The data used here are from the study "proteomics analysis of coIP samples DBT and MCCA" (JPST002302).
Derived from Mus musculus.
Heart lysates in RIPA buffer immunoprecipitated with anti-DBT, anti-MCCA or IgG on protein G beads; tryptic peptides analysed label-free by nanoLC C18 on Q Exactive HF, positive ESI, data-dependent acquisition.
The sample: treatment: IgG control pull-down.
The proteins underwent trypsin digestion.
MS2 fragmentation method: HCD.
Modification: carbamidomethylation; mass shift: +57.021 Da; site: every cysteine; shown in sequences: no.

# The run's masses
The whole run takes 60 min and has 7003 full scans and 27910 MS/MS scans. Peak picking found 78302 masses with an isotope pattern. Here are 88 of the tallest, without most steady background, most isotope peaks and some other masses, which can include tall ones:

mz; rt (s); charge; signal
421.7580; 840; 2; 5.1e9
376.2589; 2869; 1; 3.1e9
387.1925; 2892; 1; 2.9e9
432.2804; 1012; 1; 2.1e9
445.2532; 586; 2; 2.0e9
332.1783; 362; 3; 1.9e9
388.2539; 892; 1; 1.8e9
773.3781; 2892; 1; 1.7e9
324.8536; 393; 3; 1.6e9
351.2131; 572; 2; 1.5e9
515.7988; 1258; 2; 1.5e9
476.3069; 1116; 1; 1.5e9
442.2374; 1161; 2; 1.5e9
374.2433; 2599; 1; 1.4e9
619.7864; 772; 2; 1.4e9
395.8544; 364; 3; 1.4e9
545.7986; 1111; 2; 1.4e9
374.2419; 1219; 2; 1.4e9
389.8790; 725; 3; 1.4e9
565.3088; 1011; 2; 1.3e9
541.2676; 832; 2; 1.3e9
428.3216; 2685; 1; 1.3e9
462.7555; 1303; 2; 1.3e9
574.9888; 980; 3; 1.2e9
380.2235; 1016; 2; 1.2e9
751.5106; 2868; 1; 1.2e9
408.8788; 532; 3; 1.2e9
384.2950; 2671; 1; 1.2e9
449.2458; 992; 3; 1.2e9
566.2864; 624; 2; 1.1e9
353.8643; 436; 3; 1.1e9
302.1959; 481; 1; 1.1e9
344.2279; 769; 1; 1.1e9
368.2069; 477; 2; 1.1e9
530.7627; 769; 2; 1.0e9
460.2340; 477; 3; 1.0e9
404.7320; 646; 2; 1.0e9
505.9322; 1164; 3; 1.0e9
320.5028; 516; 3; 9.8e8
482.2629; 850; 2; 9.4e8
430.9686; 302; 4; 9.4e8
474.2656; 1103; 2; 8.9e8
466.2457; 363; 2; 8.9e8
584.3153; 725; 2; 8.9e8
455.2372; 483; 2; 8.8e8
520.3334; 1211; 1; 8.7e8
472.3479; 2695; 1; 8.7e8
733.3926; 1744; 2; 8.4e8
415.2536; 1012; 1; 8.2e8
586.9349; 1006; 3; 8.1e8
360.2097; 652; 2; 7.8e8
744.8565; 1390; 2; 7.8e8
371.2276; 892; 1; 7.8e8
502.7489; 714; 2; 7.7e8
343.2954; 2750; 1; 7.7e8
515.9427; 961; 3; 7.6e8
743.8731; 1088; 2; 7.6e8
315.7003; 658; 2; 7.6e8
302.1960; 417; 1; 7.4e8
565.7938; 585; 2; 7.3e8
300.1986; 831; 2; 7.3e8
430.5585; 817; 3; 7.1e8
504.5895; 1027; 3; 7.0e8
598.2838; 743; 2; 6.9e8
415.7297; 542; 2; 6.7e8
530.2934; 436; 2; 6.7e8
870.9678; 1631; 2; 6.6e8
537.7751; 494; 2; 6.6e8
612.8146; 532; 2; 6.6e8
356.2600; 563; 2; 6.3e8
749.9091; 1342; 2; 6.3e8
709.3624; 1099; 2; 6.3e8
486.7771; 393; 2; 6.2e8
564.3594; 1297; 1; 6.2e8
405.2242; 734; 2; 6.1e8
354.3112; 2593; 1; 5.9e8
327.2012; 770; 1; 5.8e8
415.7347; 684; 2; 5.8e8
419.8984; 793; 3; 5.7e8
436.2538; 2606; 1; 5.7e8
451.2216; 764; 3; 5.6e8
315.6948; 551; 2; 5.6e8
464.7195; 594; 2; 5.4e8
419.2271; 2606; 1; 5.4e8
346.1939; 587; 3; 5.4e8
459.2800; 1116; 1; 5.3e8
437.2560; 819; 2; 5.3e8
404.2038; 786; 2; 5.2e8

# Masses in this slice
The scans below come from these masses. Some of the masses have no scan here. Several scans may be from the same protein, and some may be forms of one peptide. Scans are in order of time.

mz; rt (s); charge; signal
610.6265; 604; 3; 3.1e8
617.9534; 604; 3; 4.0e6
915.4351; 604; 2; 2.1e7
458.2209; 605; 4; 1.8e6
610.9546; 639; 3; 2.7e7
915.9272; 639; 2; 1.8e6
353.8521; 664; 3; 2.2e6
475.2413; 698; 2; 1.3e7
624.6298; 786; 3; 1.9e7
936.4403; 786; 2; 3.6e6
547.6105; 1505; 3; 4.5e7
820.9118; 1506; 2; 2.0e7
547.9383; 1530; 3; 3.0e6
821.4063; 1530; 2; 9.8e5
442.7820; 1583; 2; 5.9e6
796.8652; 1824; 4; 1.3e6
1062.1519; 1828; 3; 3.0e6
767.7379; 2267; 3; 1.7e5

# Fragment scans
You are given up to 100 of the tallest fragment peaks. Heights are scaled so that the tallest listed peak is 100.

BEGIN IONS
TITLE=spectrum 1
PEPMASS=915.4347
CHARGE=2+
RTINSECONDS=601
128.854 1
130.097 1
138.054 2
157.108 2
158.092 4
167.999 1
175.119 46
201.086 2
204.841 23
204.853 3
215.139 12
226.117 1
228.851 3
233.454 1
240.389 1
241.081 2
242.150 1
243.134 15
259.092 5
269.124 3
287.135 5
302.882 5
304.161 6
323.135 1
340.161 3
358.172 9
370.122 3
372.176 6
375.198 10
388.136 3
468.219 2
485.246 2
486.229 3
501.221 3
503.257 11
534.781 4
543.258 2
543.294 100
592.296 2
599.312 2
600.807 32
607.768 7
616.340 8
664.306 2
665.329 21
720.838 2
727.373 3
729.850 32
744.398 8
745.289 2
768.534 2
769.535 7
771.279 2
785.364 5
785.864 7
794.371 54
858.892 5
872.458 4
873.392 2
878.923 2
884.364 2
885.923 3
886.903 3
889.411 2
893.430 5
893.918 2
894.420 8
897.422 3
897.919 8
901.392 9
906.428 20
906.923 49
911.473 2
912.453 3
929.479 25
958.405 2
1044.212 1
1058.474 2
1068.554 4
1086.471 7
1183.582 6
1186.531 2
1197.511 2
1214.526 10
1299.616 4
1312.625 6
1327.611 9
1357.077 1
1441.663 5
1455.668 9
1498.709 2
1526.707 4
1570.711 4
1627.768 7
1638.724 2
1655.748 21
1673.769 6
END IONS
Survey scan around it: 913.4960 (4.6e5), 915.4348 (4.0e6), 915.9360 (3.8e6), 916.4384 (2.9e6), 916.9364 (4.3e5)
Proposed peptide: LEEEEDRGQQLQAER
ID confidence: very strong, 99%
Assignments:
mz,ion
175.119,y1+
304.161,y2+
375.198,y3+
503.257,y4+
616.340,y5+
744.398,y6+
872.458,y7+
929.479,y8+
543.294,y9++
600.807,y10++
665.329,y11++
729.850,y12++
794.371,y13++
858.892,y14++
243.134,b2+
372.176,b3+
501.221,b4+
745.289,b6+
901.392,b7+
958.405,b8+
1086.471,b9+
1214.526,b10+
607.768,b10++
1327.611,b11+
664.306,b11++
1455.668,b12+
1526.707,b13+
1655.748,b14+
157.108,y1-H2O+
158.092,y1-NH3+
287.135,y2-NH3+
358.172,y3-NH3+
485.246,y4-H2O+
486.229,y4-NH3+
599.312,y5-NH3+
727.373,y6-NH3+
911.473,y8-H2O+
912.453,y8-NH3+
1068.554,y9-NH3+
534.781,y9-NH3++
1183.582,y10-NH3+
592.296,y10-NH3++
1312.625,y11-NH3+
1441.663,y12-NH3+
720.838,y12-H2O++
1570.711,y13-NH3+
785.364,y13-H2O++
785.864,y13-NH3++
884.364,b7-NH3+
1197.511,b10-NH3+
1638.724,b14-NH3+
215.139,a2+
873.392,a7+
1058.474,a9+
1186.531,a10+
1299.616,a11+
1498.709,a13+
906.428,precursor-H2O++
906.923,precursor-NH3++
201.086,internal-AE
241.081,internal-EE-H2O
242.150,internal-QL
259.092,internal-EE
370.122,internal-EEE-H2O
388.136,internal-EEE

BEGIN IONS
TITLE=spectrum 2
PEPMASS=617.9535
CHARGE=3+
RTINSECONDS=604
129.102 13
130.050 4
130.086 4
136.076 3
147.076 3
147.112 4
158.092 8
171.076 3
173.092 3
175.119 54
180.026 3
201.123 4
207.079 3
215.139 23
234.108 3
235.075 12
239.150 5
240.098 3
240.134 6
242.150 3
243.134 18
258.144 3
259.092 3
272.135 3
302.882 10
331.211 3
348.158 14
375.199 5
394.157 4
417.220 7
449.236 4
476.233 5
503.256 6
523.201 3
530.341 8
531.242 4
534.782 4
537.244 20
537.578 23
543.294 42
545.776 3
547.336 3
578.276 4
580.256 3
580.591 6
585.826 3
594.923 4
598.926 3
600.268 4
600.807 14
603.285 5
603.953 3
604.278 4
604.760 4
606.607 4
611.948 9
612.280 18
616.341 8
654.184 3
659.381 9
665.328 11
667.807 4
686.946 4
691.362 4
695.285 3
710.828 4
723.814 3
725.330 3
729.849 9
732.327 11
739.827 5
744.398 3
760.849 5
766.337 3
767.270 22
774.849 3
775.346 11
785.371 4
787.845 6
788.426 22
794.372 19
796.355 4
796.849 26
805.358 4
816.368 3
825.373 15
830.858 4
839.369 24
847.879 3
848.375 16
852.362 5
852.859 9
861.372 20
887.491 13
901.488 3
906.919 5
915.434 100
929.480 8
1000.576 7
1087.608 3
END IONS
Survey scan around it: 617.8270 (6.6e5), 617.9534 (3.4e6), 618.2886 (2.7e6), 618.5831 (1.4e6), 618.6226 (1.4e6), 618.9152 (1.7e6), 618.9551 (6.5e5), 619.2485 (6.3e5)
Relative to scan 1, the neutral mass is about 21.98 Da heavier. The peaks in common include that scan's y4+, y5+, y6+, y8+, y9++, y10++, y11++ and y12++. Shifted by that mass, divided by the ion's charge: scan 1's b3+ to 394.157, b4+ to 523.201, b6+ to 767.270, y13++ to 805.358.
Proposed peptide: LEEEEDRGQQLQAER with a sodium ion in place of a proton (+21.982 Da) (unlocalised)
ID confidence: strong, 90%
Assignments:
mz,ion
175.119,y1+
375.199,y3+
503.256,y4+
616.341,y5+
744.398,y6+
929.480,y8+
543.294,y9++
600.807,y10++
665.328,y11++
729.849,y12++
805.358,y13++
537.244,y13+++
580.256,y14+++
243.134,b2+
394.157,b3+
523.201,b4+
767.270,b6+
774.849,b13++
839.369,b14++
158.092,y1-NH3+
534.782,y9-NH3++
796.355,y13-H2O++
796.849,y13-NH3++
861.372,y14-NH3++
766.337,b13-NH3++
830.858,b14-NH3++
215.139,a2+
611.948,precursor-H2O+++
612.280,precursor-NH3+++
242.150,internal-QL
259.092,internal-EE
272.135,internal-DR
537.578,y13+++ isotope

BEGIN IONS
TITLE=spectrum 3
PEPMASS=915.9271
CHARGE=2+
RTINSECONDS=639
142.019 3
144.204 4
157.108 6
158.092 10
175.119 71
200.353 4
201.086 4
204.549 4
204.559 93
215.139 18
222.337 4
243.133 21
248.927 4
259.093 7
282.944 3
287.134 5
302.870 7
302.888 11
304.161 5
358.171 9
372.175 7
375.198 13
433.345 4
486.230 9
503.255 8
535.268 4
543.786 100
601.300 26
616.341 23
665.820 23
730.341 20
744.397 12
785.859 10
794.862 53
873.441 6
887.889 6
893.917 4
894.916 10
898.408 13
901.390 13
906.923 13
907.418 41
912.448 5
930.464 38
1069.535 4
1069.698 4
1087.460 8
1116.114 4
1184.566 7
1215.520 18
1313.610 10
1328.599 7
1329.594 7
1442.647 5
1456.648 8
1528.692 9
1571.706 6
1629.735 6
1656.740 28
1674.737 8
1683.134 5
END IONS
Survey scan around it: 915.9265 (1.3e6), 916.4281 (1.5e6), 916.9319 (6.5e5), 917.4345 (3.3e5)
Against scan 1, the neutral mass is about 0.98 Da heavier. The peaks in common include scan 1's b3+, b7+, y1+, y2+, y3+, y4+, y5+ and y6+. Shifted by that mass: scan 1's b9+ to 1087.460, b10+ to 1215.520, b11+ to 1328.599, b12+ to 1456.648, b14+ to 1656.740.
Proposed peptide: LEEEEDRGQ[+0.9840]QLQAER
ID confidence: very strong, 98%
Assignments:
mz,ion
175.119,y1+
304.161,y2+
375.198,y3+
503.255,y4+
616.341,y5+
744.397,y6+
873.441,y7+
930.464,y8+
543.786,y9++
601.300,y10++
665.820,y11++
730.341,y12++
794.862,y13++
243.133,b2+
372.175,b3+
901.390,b7+
1087.460,b9+
1215.520,b10+
1328.599,b11+
1456.648,b12+
1656.740,b14+
157.108,y1-H2O+
158.092,y1-NH3+
287.134,y2-NH3+
358.171,y3-NH3+
486.230,y4-NH3+
912.448,y8-H2O+
1069.535,y9-NH3+
535.268,y9-NH3++
1184.566,y10-NH3+
1313.610,y11-NH3+
1442.647,y12-NH3+
1571.706,y13-NH3+
785.859,y13-H2O++
215.139,a2+
906.923,precursor-H2O++
907.418,precursor-NH3++
201.086,internal-AE
259.093,internal-EE
1329.594,b11+ isotope

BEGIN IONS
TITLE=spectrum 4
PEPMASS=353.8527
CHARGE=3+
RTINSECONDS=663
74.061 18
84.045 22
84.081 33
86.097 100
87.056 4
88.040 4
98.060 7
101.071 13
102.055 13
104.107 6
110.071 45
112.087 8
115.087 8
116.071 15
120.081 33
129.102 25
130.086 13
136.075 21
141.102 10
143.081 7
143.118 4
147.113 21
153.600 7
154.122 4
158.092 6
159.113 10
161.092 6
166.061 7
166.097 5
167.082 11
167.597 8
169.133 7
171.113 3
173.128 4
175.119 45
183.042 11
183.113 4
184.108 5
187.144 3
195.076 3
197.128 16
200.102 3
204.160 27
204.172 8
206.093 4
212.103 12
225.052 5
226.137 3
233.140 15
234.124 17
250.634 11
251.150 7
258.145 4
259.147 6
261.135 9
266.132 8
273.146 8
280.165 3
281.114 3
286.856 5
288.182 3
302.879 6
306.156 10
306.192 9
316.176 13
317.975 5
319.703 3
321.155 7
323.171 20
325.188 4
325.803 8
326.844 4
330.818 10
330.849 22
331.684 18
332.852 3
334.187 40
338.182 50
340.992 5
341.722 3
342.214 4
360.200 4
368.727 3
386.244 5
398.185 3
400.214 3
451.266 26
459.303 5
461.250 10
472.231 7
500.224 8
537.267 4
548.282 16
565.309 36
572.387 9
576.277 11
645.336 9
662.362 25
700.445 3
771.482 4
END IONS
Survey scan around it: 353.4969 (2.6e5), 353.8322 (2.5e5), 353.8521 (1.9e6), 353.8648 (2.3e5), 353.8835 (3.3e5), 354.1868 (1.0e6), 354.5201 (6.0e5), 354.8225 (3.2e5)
Proposed peptide: M[+15.9949]IHPNLYR
ID confidence: very strong, 99%
Assignments:
mz,ion
175.119,y1+
338.182,y2+
451.266,y3+
226.137,y3++
565.309,y4+
662.362,y5+
331.684,y5++
400.214,y6++
398.185,b3+
158.092,y1-NH3+
321.155,y2-NH3+
548.282,y4-NH3+
645.336,y5-NH3+
323.171,y5-NH3++
197.128,b2-CH4SO+
334.187,b3-CH4SO+
325.188,internal-PNL
86.097,immonium L/I
87.056,immonium N
110.071,immonium H
112.087,immonium R-NH3
136.075,immonium Y

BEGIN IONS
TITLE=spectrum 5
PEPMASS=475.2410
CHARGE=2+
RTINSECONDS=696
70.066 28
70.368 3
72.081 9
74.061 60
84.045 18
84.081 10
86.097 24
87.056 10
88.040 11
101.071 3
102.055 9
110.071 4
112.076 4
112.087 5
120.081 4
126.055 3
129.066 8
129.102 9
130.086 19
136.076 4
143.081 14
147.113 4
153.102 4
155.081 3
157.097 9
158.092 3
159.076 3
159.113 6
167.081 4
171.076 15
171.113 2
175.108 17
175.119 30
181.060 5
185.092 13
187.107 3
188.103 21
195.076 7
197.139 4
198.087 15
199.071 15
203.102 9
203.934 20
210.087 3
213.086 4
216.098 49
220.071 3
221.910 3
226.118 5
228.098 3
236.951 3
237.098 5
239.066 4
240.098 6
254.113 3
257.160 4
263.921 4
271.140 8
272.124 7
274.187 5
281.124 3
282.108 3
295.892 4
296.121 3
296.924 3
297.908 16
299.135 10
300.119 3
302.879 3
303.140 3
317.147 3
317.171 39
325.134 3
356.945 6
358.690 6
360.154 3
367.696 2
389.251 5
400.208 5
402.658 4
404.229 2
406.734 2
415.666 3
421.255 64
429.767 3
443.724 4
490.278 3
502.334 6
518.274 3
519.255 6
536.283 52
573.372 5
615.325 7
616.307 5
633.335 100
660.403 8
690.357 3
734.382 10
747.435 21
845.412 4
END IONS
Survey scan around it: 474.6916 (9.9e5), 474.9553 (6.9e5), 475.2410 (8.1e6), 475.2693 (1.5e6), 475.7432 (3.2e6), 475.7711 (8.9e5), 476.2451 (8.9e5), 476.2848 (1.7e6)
Proposed peptide: NTTPN[+0.9840]FVR
ID confidence: very strong, 99%
Assignments:
mz,ion
175.119,y1+
274.187,y2+
421.255,y3+
536.283,y4+
633.335,y5+
317.171,y5++
734.382,y6+
367.696,y6++
216.098,b2+
317.147,b3+
158.092,y1-NH3+
257.160,y2-NH3+
404.229,y3-NH3+
518.274,y4-H2O+
519.255,y4-NH3+
616.307,y5-NH3+
358.690,y6-H2O++
198.087,b2-H2O+
199.071,b2-NH3+
299.135,b3-H2O+
300.119,b3-NH3+
87.056,a1+
188.103,a2+
175.108,internal-TT-CO
185.092,internal-PN[+0.9840]-CO
203.102,internal-TT
213.086,internal-PN[+0.9840]
360.154,internal-PN[+0.9840]F
70.066,immonium P
72.081,immonium V
74.061,immonium T
112.087,immonium R-NH3
120.081,immonium F

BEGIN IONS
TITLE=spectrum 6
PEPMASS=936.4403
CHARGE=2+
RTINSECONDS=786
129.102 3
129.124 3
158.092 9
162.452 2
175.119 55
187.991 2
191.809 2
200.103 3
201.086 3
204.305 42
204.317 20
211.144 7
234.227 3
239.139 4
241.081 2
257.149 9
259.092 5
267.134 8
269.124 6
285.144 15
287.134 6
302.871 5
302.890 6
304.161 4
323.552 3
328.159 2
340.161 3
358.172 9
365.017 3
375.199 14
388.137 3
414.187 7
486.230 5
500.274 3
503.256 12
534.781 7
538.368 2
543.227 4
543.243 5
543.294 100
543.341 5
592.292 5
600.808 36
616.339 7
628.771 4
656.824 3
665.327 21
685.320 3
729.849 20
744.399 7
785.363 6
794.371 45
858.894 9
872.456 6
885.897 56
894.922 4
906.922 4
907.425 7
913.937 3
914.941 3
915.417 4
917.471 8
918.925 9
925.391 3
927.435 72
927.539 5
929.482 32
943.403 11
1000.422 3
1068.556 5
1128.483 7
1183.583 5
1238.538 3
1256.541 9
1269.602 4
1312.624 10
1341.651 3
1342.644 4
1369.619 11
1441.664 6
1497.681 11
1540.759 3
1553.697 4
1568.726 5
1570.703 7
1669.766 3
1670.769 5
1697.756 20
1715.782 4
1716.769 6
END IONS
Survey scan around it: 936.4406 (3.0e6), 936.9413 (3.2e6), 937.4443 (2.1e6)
Compared with scan 1, this peptide measures about 42.01 Da heavier. Recurring here: that scan's y7+, y8+, y9++, y10++, y11++, y12++, y13++ and y14++. Shifted by that mass: that scan's b2+ to 285.144, b3+ to 414.187, b4+ to 543.227, b7+ to 943.403, b8+ to 1000.422.
Proposed peptide: [+42.0106]-LEEEEDRGQQLQAER
ID confidence: strong, 85%
Assignments:
mz,ion
175.119,y1+
304.161,y2+
375.199,y3+
503.256,y4+
616.339,y5+
744.399,y6+
872.456,y7+
929.482,y8+
543.294,y9++
600.808,y10++
665.327,y11++
729.849,y12++
794.371,y13++
1716.769,y14+
858.894,y14++
285.144,b2+
414.187,b3+
543.227,b4+
943.403,b7+
1000.422,b8+
1128.483,b9+
1256.541,b10+
628.771,b10++
1369.619,b11+
685.320,b11++
1497.681,b12+
1568.726,b13+
1697.756,b14+
158.092,y1-NH3+
287.134,y2-NH3+
358.172,y3-NH3+
486.230,y4-NH3+
1068.556,y9-NH3+
534.781,y9-NH3++
1183.583,y10-NH3+
592.292,y10-NH3++
1312.624,y11-NH3+
656.824,y11-NH3++
1441.664,y12-NH3+
1570.703,y13-NH3+
785.363,y13-H2O++
267.134,b2-H2O+
925.391,b7-H2O+
1238.538,b10-H2O+
257.149,a2+
1669.766,a14+
927.435,precursor-H2O++
200.103,internal-QA
201.086,internal-AE
241.081,internal-EE-H2O
259.092,internal-EE
388.137,internal-EEE
1670.769,a14+ isotope

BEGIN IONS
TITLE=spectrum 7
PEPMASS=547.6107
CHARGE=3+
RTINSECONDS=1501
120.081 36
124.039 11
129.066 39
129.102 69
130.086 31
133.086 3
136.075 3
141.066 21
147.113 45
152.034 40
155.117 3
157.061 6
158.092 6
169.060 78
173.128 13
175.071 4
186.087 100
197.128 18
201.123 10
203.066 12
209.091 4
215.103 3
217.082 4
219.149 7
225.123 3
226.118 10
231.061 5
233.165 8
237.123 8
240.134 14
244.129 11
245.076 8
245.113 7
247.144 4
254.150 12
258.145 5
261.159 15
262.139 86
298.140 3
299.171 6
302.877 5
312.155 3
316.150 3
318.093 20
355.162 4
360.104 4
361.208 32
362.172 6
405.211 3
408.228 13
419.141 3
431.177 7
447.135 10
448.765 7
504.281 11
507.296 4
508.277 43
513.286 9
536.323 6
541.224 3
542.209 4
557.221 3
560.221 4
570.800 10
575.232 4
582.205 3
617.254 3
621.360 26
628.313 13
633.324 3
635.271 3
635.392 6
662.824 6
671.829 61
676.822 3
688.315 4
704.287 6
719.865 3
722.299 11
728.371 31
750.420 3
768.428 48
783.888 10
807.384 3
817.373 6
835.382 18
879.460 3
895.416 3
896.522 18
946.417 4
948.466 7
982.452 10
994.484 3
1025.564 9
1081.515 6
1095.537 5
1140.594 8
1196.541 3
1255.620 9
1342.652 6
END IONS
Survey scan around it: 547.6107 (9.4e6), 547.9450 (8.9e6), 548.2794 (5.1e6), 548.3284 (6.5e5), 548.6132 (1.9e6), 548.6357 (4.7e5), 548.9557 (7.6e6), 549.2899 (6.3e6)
Proposed peptide: GQLSDDEKFLFVDK
ID confidence: very strong, 99%
Assignments:
mz,ion
147.113,y1+
262.139,y2+
361.208,y3+
508.277,y4+
621.360,y5+
768.428,y6+
896.522,y7+
448.765,y7++
1025.564,y8+
513.286,y8++
1140.594,y9+
570.800,y9++
1255.620,y10+
628.313,y10++
1342.652,y11+
671.829,y11++
728.371,y12++
186.087,b2+
299.171,b3+
129.102,y1-H2O+
130.086,y1-NH3+
244.129,y2-H2O+
245.113,y2-NH3+
750.420,y6-H2O+
504.281,y8-H2O++
662.824,y11-H2O++
783.888,y13-NH3++
169.060,b2-NH3+
158.092,a2+
173.128,internal-LS-CO
175.071,internal-SD-CO
201.123,internal-LS
203.066,internal-SD
215.103,internal-VD
217.082,internal-DE-CO
219.149,internal-FV-CO
231.061,internal-DD
233.165,internal-FL-CO
240.134,internal-EK-H2O
245.076,internal-DE
247.144,internal-FV
258.145,internal-EK
261.159,internal-FL
298.140,internal-LSD-H2O
316.150,internal-LSD
318.093,internal-SDD
360.104,internal-DDE
362.172,internal-FVD
405.211,internal-EKF
408.228,internal-FLF
431.177,internal-LSDD
447.135,internal-SDDE
507.296,internal-FLFV
536.323,internal-KFLF
120.081,immonium F

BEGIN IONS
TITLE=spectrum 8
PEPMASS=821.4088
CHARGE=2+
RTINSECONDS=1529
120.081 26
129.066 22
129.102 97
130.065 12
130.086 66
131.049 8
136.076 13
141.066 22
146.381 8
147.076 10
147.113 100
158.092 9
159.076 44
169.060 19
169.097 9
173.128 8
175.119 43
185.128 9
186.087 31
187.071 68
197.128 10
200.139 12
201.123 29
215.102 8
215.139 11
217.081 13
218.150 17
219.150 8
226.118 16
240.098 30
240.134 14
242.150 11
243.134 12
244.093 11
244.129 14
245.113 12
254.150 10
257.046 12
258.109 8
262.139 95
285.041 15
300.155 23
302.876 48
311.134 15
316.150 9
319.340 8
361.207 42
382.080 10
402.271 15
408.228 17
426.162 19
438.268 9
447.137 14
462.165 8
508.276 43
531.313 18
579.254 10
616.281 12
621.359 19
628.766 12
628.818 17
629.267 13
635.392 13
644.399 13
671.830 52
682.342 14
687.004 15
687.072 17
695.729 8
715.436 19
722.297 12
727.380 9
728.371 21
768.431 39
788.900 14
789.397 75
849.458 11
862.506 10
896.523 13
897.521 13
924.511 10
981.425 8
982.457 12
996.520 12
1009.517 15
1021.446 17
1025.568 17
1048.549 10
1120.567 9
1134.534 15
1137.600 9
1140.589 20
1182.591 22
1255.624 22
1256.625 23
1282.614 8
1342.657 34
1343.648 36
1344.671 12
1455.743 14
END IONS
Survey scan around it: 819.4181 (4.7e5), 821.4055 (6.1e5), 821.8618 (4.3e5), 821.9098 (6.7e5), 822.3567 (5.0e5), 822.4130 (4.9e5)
Compared with scan 7, the neutral mass is about 0.99 Da heavier. Recurring here: scan 7's y6+, y7+, y8+, y9+, y10+, y11+, y11++ and y12++.
Proposed peptide: GQ[+0.9840]LSDDEKFLFVDK
ID confidence: very strong, 98%
Assignments:
mz,ion
147.113,y1+
262.139,y2+
361.207,y3+
508.276,y4+
621.359,y5+
768.431,y6+
896.523,y7+
1025.568,y8+
1140.589,y9+
1255.624,y10+
1342.657,y11+
671.830,y11++
1455.743,y12+
728.371,y12++
187.071,b2+
300.155,b3+
1021.446,b9+
1134.534,b10+
129.102,y1-H2O+
130.086,y1-NH3+
244.129,y2-H2O+
245.113,y2-NH3+
169.060,b2-H2O+
159.076,a2+
173.128,internal-LS-CO
201.123,internal-LS
215.102,internal-VD
215.139,internal-Q[+0.9840]L-CO
243.134,internal-Q[+0.9840]L
316.150,internal-LSD
408.228,internal-FLF
447.137,internal-SDDE
120.081,immonium F
897.521,y7+ isotope
1256.625,y10+ isotope

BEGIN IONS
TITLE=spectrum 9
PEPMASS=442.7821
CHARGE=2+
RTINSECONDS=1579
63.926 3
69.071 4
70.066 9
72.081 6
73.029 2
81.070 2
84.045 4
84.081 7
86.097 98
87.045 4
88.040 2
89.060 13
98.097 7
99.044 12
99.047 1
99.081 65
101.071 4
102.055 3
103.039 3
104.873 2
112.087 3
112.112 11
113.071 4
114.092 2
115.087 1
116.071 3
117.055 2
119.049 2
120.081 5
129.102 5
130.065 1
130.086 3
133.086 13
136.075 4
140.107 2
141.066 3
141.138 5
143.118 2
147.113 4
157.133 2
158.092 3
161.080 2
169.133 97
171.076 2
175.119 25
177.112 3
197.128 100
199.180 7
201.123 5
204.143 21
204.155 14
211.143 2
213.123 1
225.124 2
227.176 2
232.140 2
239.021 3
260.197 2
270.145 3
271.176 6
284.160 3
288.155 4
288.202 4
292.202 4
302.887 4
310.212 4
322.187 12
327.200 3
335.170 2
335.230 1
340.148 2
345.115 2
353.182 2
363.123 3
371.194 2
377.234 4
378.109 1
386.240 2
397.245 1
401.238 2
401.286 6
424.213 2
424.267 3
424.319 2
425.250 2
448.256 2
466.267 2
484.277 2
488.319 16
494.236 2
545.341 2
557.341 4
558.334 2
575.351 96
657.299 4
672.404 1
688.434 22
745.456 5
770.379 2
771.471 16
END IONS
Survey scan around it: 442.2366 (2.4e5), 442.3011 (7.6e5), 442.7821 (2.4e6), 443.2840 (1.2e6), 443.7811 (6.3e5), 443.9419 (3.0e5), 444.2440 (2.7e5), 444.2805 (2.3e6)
Proposed peptide: LQEILLR
ID confidence: very weak, 20%
Runners-up: IQELILR (very weak, 20%); LEAGIIIR (very weak, 5%)
Assignments, assuming the first:
mz,ion
175.119,y1+
288.202,y2+
401.286,y3+
771.471,y6+
386.240,y6++
371.194,b3+
484.277,b4+
158.092,y1-NH3+
271.176,y2-NH3+
377.234,y6-H2O++
225.124,b2-NH3+
353.182,b3-H2O+
466.267,b4-H2O+
84.045,immonium E-H2O
86.097,immonium L/I
101.071,immonium Q
102.055,immonium E
112.087,immonium R-NH3

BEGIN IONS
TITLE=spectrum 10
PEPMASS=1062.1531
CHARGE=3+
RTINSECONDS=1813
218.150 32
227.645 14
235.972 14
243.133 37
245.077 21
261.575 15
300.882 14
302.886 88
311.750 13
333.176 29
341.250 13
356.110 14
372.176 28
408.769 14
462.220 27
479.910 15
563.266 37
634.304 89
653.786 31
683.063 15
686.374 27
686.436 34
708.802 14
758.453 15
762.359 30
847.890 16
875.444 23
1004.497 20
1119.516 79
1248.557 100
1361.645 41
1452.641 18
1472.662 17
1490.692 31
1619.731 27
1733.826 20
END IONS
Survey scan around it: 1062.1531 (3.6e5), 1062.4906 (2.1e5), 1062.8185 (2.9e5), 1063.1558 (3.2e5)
Proposed peptide: ALETQM[+15.9949]EEM[+15.9949]KTQLEELEDELQATEDAK
ID confidence: very strong, 99%
Assignments:
mz,ion
218.150,y2+
333.176,y3+
462.220,y4+
563.266,y5+
634.304,y6+
762.359,y7+
875.444,y8+
1004.497,y9+
1119.516,y10+
1248.557,y11+
1361.645,y12+
1490.692,y13+
1619.731,y14+
1452.641,b12+
847.890,b14++
1472.662,y13-H2O+
653.786,b11-H2O++
243.133,internal-LE
245.077,internal-ED
372.176,internal-LEE

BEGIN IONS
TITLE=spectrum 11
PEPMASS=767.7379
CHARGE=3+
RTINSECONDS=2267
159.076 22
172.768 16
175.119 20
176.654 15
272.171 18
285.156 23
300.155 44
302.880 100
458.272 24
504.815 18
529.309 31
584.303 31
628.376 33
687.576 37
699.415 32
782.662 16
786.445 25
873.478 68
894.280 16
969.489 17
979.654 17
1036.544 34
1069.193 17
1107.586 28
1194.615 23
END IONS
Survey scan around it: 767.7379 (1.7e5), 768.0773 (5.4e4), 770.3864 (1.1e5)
Proposed peptide: DALVNAVVDPLSAYSSAVASVPR
ID confidence: very strong, 99%
Assignments:
mz,ion
175.119,y1+
272.171,y2+
458.272,y4+
529.309,y5+
628.376,y6+
699.415,y7+
786.445,y8+
873.478,y9+
1036.544,y10+
300.155,b3+
584.303,b6+
159.076,a2+
285.156,internal-VNA

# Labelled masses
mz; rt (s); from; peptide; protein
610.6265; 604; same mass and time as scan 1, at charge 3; LEEEEDRGQQLQAER; a variant or close relative of Myh11
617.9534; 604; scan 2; LEEEEDRGQQLQAER plus a sodium ion in place of a proton (+21.982 Da), site not determined; a variant or close relative of Myh11
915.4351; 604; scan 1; LEEEEDRGQQLQAER; a variant or close relative of Myh11
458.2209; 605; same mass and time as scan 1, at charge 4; LEEEEDRGQQLQAER; a variant or close relative of Myh11
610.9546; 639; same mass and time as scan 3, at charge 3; LEEEEDRGQ[+0.9840]QLQAER; a variant or close relative of Myh11
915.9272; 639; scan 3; LEEEEDRGQ[+0.9840]QLQAER; a variant or close relative of Myh11
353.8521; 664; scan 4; M[+15.9949]IHPNLYR; Sec24b
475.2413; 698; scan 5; NTTPN[+0.9840]FVR; a variant or close relative of Myh11
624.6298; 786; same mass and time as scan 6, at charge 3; [+42.0106]-LEEEEDRGQQLQAER; a variant or close relative of Myh11
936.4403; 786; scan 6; [+42.0106]-LEEEEDRGQQLQAER; a variant or close relative of Myh11
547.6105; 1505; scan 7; GQLSDDEKFLFVDK; Myh11
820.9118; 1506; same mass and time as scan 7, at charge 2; GQLSDDEKFLFVDK; Myh11
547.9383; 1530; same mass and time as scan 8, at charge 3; GQ[+0.9840]LSDDEKFLFVDK; Myh11
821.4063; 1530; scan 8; GQ[+0.9840]LSDDEKFLFVDK; Myh11
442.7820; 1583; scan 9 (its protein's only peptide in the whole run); LQEILLR (only a guess); Oog1, if the peptide is right (rests on one peptide)
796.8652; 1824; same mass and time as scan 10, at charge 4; ALETQM[+15.9949]EEM[+15.9949]KTQLEELEDELQATEDAK; a variant or close relative of Myh11
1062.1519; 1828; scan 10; ALETQM[+15.9949]EEM[+15.9949]KTQLEELEDELQATEDAK; a variant or close relative of Myh11
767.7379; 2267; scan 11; DALVNAVVDPLSAYSSAVASVPR; Sec24b

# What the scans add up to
- Scans 1, 2, 3, 5, 6, 7, 8 and 10: 4 peptides of Myosin-11 (Myh11, O08638) or of its close relatives.
- Scans 4 and 11: 2 peptides of SEC24 homolog B, COPII coat complex component (Sec24b, Q80ZX0). These scans cover residues 1023-1045 and 1099-1106 of its 1251 residues.